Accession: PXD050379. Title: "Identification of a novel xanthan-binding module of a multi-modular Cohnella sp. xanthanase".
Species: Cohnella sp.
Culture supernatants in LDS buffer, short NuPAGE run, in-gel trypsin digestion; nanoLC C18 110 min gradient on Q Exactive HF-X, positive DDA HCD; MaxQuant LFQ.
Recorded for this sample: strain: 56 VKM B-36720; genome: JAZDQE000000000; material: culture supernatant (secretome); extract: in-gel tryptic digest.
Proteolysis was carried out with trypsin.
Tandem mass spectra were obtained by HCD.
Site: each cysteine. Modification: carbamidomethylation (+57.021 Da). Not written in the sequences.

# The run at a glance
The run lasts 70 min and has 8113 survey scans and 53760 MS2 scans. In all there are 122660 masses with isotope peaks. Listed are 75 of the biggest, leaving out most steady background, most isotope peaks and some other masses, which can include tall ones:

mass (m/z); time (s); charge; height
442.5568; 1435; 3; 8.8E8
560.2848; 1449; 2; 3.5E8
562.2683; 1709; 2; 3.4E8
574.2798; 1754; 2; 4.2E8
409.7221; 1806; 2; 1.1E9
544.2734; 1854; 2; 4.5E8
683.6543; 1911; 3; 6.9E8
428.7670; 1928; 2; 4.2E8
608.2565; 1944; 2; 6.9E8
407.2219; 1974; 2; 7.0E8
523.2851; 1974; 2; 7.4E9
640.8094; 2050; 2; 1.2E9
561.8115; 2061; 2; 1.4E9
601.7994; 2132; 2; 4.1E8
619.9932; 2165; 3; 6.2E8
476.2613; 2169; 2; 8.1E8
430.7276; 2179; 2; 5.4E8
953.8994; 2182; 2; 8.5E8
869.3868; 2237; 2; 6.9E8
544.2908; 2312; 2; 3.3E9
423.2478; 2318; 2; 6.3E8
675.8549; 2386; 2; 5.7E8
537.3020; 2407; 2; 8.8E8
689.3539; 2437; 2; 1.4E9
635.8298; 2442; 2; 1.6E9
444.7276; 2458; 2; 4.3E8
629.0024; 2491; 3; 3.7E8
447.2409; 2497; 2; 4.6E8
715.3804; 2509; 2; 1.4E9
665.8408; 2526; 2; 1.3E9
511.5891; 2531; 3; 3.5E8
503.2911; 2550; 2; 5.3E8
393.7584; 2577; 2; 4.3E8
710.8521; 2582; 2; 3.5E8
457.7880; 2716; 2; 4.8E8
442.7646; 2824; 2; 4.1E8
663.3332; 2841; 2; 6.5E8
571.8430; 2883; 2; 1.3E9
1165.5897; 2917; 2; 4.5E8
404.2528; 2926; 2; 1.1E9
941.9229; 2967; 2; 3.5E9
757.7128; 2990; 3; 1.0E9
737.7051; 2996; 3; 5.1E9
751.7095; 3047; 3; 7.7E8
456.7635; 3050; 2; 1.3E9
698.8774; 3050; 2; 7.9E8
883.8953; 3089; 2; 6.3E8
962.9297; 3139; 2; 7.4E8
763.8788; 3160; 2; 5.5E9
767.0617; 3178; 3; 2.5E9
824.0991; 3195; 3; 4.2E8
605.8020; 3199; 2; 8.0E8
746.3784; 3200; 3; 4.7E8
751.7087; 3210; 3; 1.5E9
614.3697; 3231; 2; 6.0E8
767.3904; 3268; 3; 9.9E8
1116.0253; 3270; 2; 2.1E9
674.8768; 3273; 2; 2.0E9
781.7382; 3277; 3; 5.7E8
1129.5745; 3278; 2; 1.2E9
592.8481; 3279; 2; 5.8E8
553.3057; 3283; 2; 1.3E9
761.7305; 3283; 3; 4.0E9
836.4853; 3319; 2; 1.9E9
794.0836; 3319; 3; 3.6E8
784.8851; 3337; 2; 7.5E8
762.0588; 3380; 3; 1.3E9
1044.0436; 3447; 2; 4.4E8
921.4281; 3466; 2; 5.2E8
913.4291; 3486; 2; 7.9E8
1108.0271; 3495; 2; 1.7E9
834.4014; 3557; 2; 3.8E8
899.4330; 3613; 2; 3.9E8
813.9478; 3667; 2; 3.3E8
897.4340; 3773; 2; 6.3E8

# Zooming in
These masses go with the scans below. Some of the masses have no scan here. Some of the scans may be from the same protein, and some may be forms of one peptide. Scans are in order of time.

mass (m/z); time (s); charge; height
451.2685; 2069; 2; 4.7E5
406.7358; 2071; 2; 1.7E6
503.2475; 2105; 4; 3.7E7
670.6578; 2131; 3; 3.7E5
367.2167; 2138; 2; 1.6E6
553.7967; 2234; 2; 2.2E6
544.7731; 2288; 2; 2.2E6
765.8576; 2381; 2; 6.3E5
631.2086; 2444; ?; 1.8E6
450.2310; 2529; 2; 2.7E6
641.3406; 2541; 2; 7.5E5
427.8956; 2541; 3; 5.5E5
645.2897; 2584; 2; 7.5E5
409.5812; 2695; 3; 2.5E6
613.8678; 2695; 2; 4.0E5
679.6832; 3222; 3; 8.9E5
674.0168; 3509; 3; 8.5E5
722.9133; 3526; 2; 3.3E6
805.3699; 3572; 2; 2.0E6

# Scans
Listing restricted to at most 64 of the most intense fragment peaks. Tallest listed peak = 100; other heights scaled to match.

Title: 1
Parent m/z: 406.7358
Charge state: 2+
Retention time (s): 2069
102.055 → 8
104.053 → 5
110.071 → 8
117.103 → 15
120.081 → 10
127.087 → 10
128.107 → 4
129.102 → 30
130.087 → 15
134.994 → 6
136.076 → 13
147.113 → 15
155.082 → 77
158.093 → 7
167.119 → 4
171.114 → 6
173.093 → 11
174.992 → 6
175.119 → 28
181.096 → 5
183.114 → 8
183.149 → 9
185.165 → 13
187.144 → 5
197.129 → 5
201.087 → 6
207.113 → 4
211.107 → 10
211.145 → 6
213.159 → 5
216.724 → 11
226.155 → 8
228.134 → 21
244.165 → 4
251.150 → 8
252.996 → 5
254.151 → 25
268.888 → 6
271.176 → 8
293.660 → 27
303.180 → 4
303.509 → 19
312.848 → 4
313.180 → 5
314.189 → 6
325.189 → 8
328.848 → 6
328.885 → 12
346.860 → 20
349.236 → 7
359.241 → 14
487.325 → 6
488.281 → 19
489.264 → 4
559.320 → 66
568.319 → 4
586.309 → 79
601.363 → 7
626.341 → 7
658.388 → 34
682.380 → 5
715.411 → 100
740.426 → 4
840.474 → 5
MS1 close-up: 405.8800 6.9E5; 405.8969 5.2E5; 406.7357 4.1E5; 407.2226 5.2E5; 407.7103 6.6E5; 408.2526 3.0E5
Labelled peaks: 715.411: y7+, 155.082: b2+, 559.320: y5+, 658.388: y6+, 175.119: y1+, 254.151: b3+, 228.134: int GVA, 488.281: y4+, 359.241: y3+, 173.093: int AE-CO, 127.087: a2+, 102.055: imm(E), 325.189: b4+, 271.176: y2-NH3+, 226.155: a3+, 158.093: y1-NH3+, 201.087: int AE, 171.114: int VA
Rank 1: PGVAEALR 99%

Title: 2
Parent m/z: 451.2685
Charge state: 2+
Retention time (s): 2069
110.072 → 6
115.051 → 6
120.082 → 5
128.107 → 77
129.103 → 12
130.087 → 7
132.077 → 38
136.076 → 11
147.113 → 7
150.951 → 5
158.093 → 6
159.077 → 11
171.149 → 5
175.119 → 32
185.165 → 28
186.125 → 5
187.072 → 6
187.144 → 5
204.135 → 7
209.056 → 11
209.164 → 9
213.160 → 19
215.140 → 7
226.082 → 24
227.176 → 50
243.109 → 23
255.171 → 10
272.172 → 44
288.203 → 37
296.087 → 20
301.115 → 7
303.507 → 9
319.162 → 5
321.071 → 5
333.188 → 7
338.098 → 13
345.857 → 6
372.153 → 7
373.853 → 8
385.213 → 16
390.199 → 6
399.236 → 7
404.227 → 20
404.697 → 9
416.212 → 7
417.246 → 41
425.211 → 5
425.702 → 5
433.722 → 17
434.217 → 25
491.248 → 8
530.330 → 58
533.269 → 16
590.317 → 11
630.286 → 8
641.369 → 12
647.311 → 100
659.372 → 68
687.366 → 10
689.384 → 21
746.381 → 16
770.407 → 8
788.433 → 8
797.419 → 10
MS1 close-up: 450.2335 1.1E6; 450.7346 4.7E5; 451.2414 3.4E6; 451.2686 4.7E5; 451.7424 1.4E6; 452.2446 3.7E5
Labelled peaks: 185.165: a2+, 689.384: y7+, 213.160: b2+, 129.103: y1-H2O+, 590.317: y6+, 491.248: y5+, 130.087: y1-NH3+, 147.113: y1+, 204.135: y2+, 390.199: y4+, 319.162: y3+, 186.125: y2-H2O+
Rank 1: IVVVTADGK 90%

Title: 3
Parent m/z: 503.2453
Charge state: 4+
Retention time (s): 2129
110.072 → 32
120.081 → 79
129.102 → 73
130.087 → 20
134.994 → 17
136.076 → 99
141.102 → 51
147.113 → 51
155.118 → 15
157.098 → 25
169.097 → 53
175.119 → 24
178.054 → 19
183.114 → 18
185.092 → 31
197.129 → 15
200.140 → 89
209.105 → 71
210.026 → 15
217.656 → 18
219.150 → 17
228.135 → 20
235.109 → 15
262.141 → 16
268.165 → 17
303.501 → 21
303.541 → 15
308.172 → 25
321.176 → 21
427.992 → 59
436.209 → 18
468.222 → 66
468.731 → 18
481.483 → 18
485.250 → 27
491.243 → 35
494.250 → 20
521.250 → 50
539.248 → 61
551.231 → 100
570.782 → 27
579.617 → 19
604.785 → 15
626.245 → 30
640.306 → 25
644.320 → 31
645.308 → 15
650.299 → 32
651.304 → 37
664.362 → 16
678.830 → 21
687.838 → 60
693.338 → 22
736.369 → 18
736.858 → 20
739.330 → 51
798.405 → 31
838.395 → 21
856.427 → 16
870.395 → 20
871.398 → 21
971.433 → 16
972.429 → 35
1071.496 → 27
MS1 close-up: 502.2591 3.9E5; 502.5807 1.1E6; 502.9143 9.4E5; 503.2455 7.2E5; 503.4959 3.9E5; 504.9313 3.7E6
Labelled peaks: 120.081: imm(F), 129.102: y1-H2O+, 539.248: b6+, 687.838: y12++, 169.097: b2+, 141.102: a2+, 147.113: y1+, 521.250: y9++, 491.243: y13+++, 110.072: imm(H), 798.405: y7+, 644.320: y11++, 570.782: y10++, 678.830: y12-H2O++, 871.398: b9+ 13C, 870.395: b9+, 130.087: y1-NH3+, 228.135: a3+, 736.369: y13++, 262.141: y2+
Rank 1: APSPDAPSFVNEGDKVHDK 99%

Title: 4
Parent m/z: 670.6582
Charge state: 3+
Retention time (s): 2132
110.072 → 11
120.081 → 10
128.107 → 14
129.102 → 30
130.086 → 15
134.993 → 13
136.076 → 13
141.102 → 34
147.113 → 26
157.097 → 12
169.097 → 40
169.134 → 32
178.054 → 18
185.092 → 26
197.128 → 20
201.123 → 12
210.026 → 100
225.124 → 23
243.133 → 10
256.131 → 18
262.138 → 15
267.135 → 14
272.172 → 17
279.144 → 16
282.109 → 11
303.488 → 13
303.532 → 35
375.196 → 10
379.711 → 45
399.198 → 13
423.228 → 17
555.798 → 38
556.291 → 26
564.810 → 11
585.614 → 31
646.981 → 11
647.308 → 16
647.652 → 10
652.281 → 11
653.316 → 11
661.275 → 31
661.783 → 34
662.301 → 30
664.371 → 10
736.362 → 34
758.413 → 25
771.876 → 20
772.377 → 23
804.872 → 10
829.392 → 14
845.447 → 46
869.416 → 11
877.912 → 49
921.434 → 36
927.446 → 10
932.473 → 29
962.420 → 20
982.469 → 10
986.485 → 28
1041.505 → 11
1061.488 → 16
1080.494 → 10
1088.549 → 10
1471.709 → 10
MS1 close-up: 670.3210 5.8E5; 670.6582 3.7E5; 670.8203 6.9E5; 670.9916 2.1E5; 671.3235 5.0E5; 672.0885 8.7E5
The same neutral mass as scan 3, at another charge and at about the same time. Shared peaks include scan 3's b2+, y1+, y2+ and y13++.
Labelled peaks: 877.912: y16++, 169.097: b2+, 921.434: y17++, 736.362: y13++, 141.102: a2+, 585.614: y16+++, 129.102: y1-H2O+, 147.113: y1+, 772.377: y14++ 13C, 771.876: y14++, 256.131: b3+, 130.086: y1-NH3+, 262.138: y2+, 829.392: y15++, 399.198: y3+, 1041.505: y9+, 646.981: y18+++, 869.416: y16-NH3++, 110.072: imm(H), 1471.709: y13+, 120.081: imm(F), 927.446: y8+
Rank 1: APSPDAPSFVNEGDKVHDK 99%

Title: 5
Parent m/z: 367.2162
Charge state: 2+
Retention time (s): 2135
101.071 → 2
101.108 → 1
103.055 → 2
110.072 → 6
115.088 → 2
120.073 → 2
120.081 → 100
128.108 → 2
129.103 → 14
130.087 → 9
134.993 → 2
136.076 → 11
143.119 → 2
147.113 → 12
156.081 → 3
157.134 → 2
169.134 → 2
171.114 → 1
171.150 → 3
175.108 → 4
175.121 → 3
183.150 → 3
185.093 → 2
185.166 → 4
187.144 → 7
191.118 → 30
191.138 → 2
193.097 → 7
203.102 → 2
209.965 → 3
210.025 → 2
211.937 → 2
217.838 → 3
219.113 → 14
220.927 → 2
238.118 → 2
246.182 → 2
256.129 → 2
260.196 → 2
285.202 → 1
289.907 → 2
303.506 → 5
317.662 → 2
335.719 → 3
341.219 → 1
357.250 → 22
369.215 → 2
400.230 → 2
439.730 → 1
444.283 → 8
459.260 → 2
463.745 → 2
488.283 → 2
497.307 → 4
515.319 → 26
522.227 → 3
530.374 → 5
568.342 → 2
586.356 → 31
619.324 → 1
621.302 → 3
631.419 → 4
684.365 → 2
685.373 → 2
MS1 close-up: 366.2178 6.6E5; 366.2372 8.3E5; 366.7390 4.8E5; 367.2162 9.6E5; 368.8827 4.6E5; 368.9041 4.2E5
Labelled peaks: 120.081: imm(F), 586.356: y6+, 191.118: a2+, 515.319: y5+, 357.250: y3+, 219.113: b2+, 129.103: y1-H2O+, 147.113: y1+, 130.087: y1-NH3+, 444.283: y4+, 497.307: y5-H2O+, 238.118: int ASP-H2O, 260.196: y2+, 256.129: int ASP, 568.342: y6-H2O+, 185.093: int SP, 369.215: int ASPL, 101.108: imm(K)
Rank 1: FAASPLK 99%

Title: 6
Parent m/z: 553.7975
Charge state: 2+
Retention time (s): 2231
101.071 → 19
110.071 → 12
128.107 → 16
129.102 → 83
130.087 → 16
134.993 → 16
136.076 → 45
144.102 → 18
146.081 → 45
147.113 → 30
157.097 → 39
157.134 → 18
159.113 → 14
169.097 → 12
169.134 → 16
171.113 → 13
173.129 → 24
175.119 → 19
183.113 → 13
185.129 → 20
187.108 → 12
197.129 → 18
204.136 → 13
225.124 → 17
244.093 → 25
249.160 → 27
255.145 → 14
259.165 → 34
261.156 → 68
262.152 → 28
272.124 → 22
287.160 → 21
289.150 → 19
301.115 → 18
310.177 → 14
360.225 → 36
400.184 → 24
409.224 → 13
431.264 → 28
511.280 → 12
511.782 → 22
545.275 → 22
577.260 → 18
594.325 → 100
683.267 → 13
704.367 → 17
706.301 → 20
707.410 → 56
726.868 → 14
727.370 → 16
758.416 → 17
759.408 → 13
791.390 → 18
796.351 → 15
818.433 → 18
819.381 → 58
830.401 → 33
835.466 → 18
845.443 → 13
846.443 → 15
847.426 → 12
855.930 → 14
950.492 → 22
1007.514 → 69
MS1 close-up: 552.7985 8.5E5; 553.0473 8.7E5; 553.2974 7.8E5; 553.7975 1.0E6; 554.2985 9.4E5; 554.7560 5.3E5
Labelled peaks: 594.325: y6+, 129.102: a2+, 1007.514: y10+, 261.156: y3+, 707.410: y7+, 136.076: imm(Y), 157.097: b2+, 360.225: y4+, 147.113: y1+, 431.264: y5+, 244.093: int DQ, 400.184: b4+, 950.492: y9+, 272.124: b3+, 101.071: imm(Q), 289.150: y6-NH3++, 835.466: y8+, 301.115: int GDQ, 130.087: y1-NH3+, 846.443: b8+, 204.136: y2+, 171.113: int AV, 187.108: y2-NH3+
Rank 1: VGDQIYAVGGK 99%

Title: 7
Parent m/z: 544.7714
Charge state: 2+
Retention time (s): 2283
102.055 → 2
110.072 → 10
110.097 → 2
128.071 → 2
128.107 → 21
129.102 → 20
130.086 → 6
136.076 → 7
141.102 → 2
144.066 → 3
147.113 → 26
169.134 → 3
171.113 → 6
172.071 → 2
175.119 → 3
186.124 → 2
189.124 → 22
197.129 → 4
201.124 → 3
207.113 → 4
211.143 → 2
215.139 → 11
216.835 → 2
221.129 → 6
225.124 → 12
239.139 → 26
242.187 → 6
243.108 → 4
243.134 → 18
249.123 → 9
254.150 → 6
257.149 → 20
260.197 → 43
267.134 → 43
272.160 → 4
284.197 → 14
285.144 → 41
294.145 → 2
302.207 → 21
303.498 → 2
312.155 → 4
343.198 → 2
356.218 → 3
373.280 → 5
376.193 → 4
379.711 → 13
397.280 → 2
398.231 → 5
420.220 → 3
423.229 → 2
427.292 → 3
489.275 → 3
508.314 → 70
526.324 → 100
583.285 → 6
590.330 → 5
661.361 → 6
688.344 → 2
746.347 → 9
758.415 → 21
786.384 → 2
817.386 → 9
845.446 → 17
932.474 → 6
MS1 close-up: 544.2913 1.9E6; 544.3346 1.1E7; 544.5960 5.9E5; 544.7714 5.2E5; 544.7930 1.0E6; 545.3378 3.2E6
Labelled peaks: 746.347: y6+, 817.386: y7+, 136.076: imm(Y), 254.150: b3-H2O+, 583.285: y5+, 272.160: b3+, 420.220: y4+, 175.119: y1+, 343.198: b4+
Rank 1: ASLAYYASSR 90%

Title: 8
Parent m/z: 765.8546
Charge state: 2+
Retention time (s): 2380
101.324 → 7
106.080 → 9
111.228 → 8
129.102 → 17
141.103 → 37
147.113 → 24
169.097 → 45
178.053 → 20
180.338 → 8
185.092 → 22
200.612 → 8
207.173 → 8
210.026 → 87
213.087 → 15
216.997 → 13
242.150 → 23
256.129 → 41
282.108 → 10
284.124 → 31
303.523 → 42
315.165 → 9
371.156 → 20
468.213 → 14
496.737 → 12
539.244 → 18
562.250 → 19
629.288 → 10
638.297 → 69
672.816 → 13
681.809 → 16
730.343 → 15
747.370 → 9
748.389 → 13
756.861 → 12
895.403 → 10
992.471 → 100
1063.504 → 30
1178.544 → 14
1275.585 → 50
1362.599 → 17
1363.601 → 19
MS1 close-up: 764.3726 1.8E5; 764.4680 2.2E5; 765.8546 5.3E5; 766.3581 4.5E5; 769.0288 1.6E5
Against scan 3, this peptide measures about 479.26 Da lighter. The peaks in common include that scan's b2+, b6+ and y1+. Moved by the same mass, divided by the ion's charge: scan 3's y13++ to 496.737 (y9++ here).
Labelled peaks: 992.471: y9+, 638.297: y12++, 1275.585: y12+, 169.097: b2+, 256.129: b3+, 141.103: a2+, 284.124: int PDA, 1063.504: y10+, 147.113: y1+, 185.092: int PS, 371.156: int SPDA, 562.250: y5+, 1363.601: y13+ 13C, 539.244: b6+, 129.102: y1-H2O+, 1362.599: y13+, 681.809: y13++, 213.087: int PD, 730.343: y14++, 1178.544: y11+, 468.213: b5+, 672.816: y13-H2O++, 496.737: y9++, 756.861: p-H2O++, 629.288: y12-H2O++, 895.403: y8+
Rank 1: APSPDAPSFVNEGDK 90%

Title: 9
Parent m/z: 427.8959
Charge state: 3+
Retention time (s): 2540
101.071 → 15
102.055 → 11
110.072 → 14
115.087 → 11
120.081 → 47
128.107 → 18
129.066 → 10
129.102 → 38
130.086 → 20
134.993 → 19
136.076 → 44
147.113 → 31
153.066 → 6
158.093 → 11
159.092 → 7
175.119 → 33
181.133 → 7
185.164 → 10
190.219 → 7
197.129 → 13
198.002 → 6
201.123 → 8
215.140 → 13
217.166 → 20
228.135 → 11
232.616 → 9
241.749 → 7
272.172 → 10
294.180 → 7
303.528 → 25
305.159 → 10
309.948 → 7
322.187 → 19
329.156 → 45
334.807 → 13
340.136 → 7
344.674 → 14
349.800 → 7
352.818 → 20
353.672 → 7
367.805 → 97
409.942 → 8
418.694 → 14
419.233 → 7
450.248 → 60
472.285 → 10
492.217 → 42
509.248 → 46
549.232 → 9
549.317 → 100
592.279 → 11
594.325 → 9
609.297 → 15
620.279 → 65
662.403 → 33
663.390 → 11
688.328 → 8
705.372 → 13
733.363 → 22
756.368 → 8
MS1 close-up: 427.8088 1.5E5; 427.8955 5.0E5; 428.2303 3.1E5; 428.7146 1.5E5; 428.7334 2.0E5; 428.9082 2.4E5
Labelled peaks: 549.317: y4+, 620.279: b5+, 450.248: y3+, 120.081: imm(F), 329.156: b3+, 136.076: imm(Y), 492.217: b4+, 662.403: y5+, 175.119: y1+, 733.363: b6+, 322.187: y2+, 101.071: imm(Q), 705.372: a6+, 228.135: int VQ, 158.093: y1-NH3+, 305.159: y2-NH3+
Rank 1: RGDYQIVQFR 99%

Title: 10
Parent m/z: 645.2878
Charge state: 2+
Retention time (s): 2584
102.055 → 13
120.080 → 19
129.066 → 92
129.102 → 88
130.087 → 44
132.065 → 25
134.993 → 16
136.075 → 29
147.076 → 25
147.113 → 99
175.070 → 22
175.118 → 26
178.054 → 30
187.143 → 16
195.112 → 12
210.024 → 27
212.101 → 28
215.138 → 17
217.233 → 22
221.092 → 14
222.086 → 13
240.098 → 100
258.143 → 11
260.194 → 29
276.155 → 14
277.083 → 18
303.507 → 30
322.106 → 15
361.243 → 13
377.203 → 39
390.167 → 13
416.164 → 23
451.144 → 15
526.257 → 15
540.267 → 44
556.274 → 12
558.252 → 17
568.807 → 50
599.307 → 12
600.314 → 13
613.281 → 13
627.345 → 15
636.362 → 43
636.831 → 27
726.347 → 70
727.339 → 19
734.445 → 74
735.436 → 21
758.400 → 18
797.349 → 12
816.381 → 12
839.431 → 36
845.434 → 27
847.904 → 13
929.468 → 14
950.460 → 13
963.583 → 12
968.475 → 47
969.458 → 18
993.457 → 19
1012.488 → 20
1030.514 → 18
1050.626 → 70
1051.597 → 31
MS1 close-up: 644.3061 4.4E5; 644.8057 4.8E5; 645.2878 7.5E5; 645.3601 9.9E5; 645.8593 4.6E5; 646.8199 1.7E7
Labelled peaks: 147.113: y1+, 129.102: y1-H2O+, 726.347: y5+, 968.475: y7+, 130.087: y1-NH3+, 540.267: y4+, 377.203: y3+, 839.431: y6+, 136.075: imm(Y), 147.076: a2+, 175.070: b2+, 558.252: y8++, 322.106: b3+, 526.257: y8-CH4SO++, 276.155: y2+, 950.460: y7-H2O+, 390.167: int M(ox)EL, 102.055: imm(E), 258.143: y2-H2O+
Rank 1: SSM(ox)ELWYTEK 99%

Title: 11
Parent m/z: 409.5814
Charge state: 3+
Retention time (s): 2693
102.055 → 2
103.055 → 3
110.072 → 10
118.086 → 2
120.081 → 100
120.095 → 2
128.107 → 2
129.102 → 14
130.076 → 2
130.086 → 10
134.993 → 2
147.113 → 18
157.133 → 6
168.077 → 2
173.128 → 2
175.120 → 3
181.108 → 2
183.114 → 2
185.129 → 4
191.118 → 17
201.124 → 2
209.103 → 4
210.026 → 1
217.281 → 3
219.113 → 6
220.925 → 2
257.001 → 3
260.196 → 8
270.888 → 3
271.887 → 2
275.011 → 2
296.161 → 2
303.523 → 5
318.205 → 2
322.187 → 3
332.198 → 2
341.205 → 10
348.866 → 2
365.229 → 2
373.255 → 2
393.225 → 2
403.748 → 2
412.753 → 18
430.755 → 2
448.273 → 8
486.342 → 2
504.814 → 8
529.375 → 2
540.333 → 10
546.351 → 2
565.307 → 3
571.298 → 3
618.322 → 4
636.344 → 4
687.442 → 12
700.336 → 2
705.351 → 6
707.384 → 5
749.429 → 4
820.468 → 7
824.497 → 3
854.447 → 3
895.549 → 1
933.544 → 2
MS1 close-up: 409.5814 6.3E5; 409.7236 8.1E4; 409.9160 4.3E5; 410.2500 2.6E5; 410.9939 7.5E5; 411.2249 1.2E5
Labelled peaks: 120.081: imm(F), 147.113: y1+, 412.753: y8++, 191.118: a2+, 129.102: y1-H2O+, 687.442: y7+, 540.333: y11++, 110.072: imm(H), 130.086: y1-NH3+, 260.196: y2+, 504.814: y10++, 448.273: y9++, 157.133: int AL-CO, 219.113: b2+, 185.129: int AL, 209.103: int AH, 824.497: y8+, 322.187: int LAH, 854.447: b9+, 332.198: b3+, 181.108: int AH-CO, 403.748: y8-H2O++, 393.225: int ALAH, 529.375: y5+
Rank 1: FALAHGTGVIIK 99%

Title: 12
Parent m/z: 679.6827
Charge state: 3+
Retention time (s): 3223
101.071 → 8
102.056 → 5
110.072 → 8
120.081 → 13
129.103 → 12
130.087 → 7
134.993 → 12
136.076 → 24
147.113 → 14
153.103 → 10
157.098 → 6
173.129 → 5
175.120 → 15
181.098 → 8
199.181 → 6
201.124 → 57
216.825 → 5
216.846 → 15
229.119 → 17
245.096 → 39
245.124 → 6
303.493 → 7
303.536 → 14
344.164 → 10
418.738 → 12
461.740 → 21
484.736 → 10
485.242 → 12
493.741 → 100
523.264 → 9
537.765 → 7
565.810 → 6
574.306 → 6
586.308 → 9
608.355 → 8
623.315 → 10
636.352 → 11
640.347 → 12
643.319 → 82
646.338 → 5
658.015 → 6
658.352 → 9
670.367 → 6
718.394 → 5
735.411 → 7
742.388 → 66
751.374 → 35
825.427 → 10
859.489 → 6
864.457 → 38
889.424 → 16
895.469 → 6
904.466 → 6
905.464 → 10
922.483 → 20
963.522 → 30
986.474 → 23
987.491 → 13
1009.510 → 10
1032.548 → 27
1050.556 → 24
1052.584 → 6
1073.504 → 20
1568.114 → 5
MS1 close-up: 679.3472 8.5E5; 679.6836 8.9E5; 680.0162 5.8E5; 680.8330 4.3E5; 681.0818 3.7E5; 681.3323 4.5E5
Labelled peaks: 493.741: y8++, 643.319: y5+, 742.388: y6+, 201.124: a2+, 245.096: int PM(ox), 864.457: b8+, 751.374: b7+, 963.522: b9+, 1032.548: b10-H2O+, 136.076: imm(Y), 1050.556: b10+, 986.474: y8+, 461.740: y8-CH4SO++, 922.483: y8-CH4SO+, 1073.504: y9+, 229.119: b2+, 889.424: y7+, 175.120: y1+, 120.081: imm(F), 129.103: int VG-CO, 485.242: y8-H2O++ 13C, 623.315: b6+, 1009.510: y9-CH4SO+, 825.427: y7-CH4SO+, 484.736: y8-H2O++, 344.164: int PM(ox)V, 658.352: p-CH4SO+++ 13C, 101.071: imm(Q), 110.072: imm(H), 658.015: p-CH4SO+++, 904.466: y16++, 574.306: b11++, 157.098: int VG
Rank 1: DLSGLHQIVSPM(ox)VGTFYR picked at isotope +1 99%

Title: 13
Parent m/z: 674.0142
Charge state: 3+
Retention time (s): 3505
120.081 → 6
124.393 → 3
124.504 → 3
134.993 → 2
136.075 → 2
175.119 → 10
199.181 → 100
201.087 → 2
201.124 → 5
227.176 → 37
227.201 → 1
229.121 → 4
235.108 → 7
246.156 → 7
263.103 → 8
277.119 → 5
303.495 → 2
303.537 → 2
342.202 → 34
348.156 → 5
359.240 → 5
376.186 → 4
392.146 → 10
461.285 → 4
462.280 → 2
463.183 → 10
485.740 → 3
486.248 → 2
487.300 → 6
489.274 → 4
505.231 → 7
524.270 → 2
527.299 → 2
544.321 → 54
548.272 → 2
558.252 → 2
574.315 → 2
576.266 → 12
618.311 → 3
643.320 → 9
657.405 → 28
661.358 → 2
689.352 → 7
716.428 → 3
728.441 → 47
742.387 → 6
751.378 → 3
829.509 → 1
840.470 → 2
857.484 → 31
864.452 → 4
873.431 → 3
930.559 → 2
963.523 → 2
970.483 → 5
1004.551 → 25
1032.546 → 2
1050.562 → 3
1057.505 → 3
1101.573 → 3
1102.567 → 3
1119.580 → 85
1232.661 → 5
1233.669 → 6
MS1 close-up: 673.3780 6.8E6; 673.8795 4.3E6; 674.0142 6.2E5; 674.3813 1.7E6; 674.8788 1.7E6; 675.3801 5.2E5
Labelled peaks: 175.119: y1+, 643.320: y5+, 689.352: b13++, 120.081: imm(F), 742.387: y6+, 201.124: a2+, 970.483: y8+, 376.186: b7++, 229.121: b2+, 864.452: b8+, 751.378: b7+, 1057.505: y9+, 485.740: y8++, 1050.562: b10+, 873.431: y7+, 136.075: imm(Y), 1032.546: b10-H2O+, 574.315: b11++, 963.523: b9+, 486.248: b5+
Rank 1: DLSGLHQIVSPMVGTFYR 90%

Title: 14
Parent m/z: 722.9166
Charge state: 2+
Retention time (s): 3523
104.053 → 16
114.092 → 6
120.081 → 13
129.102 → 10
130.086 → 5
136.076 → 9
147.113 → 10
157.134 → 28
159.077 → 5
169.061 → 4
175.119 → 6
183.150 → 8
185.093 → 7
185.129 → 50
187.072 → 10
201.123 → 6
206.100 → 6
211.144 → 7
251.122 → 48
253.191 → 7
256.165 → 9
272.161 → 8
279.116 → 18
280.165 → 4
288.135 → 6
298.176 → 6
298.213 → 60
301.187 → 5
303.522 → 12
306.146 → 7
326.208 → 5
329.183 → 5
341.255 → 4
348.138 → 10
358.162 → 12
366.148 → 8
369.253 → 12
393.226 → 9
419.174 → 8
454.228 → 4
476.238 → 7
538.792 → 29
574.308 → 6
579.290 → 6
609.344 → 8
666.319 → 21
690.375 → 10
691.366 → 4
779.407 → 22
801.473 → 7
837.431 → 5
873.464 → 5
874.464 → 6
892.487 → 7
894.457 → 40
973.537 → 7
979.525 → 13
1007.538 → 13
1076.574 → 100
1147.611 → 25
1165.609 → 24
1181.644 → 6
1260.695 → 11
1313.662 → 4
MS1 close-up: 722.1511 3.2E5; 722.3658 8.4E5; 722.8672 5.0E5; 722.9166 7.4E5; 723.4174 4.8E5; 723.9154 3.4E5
Labelled peaks: 1076.574: y10+, 298.213: b3+, 185.129: b2+, 538.792: y10++, 157.134: a2+, 1147.611: y11+, 779.407: y7+, 666.319: y6+, 120.081: imm(F), 979.525: y9+, 369.253: b4+, 1260.695: y12+, 187.072: int AD, 393.226: y3+, 272.161: int LSA, 892.487: y8+, 185.093: int PS, 1181.644: b12-H2O+, 201.123: int SI, 175.119: y1+, 298.176: int PSI, 579.290: y5+, 574.308: y11++, 159.077: int SA, 280.165: int PSI-H2O, 341.255: a4+
Rank 1: AIIAPSILSADFAR 99%
Apparently also in the isolation window: MFSALGFTLEEAK (2+, m/z 722.37): 147.113: y1+, 279.116: b2+, 366.148: b3+, 476.238: y4+, 837.431: y7+, 894.457: y8+, 1007.538: y9+, 1165.609: y11+

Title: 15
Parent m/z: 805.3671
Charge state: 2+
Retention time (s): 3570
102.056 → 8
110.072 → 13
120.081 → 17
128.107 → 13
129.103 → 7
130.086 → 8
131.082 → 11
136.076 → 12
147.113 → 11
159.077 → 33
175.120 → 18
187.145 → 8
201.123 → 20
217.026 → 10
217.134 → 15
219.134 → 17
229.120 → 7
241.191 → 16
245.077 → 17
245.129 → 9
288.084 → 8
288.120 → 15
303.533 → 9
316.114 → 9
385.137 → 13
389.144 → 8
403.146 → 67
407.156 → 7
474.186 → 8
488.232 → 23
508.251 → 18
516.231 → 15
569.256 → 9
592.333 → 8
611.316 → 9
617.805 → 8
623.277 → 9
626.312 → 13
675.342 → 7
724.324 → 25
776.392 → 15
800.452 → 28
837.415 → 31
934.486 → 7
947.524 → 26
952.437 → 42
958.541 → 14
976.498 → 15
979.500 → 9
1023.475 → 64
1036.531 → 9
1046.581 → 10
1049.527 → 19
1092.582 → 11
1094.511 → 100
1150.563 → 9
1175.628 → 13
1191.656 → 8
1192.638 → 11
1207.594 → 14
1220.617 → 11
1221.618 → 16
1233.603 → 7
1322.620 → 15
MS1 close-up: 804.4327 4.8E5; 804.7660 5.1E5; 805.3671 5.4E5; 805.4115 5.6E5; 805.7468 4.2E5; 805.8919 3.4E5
Labelled peaks: none
Rank 1: unassigned

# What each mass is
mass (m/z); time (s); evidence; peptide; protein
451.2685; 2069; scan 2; IVVVTADGK; Trypsin-like peptidase domain-containing protein (A0ABT6TUB9)
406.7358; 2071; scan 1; PGVAEALR; BrxA/BrxB family bacilliredoxin (A0ABT6TNH5)
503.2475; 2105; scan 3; APSPDAPSFVNEGDKVHDK; accB
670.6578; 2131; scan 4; APSPDAPSFVNEGDKVHDK; accB
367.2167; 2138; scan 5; FAASPLK; Trypsin-like peptidase domain-containing protein (A0ABT6TUB9)
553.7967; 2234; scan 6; VGDQIYAVGGK; Trypsin-like peptidase domain-containing protein (A0ABT6TUB9)
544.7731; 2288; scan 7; ASLAYYASSR; Pitrilysin family protein (A0ABT6TH45)
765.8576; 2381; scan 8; APSPDAPSFVNEGDK; accB
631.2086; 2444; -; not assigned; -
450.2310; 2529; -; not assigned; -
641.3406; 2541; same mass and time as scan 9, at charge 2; RGDYQIVQFR; Pitrilysin family protein (A0ABT6TH45)
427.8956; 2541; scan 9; RGDYQIVQFR; Pitrilysin family protein (A0ABT6TH45)
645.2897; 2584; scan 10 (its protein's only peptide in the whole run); SSM(ox)ELWYTEK; speE (rests on one peptide)
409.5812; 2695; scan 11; FALAHGTGVIIK; Trypsin-like peptidase domain-containing protein (A0ABT6TUB9)
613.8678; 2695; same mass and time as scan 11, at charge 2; FALAHGTGVIIK; Trypsin-like peptidase domain-containing protein (A0ABT6TUB9)
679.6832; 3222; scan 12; DLSGLHQIVSPM(ox)VGTFYR picked at isotope +1; accB
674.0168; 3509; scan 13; DLSGLHQIVSPMVGTFYR; accB
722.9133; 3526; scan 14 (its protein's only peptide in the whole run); AIIAPSILSADFAR; rpe (rests on one peptide)
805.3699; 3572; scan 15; not assigned; -

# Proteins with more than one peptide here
- Scans 2, 5, 6 and 11: 4 peptides of Trypsin-like peptidase domain-containing protein (KB449_36150, A0ABT6TUB9, Cohnella hashimotonis). These scans cover residues 103-114, 132-140, 170-176 and 319-329 of its 373 residues.
- Scans 3, 4, 8, 12 and 13: 3 peptides of Biotin carboxyl carrier protein of acetyl-CoA carboxylase (accB, A0ABT6THP1, Cohnella hashimotonis). These scans cover residues 76-112 of its 158 residues.
- Scans 7 and 9: 2 peptides of Pitrilysin family protein (KB449_14315, A0ABT6TH45, Cohnella hashimotonis). These scans cover residues 71-80 and 288-297 of its 419 residues.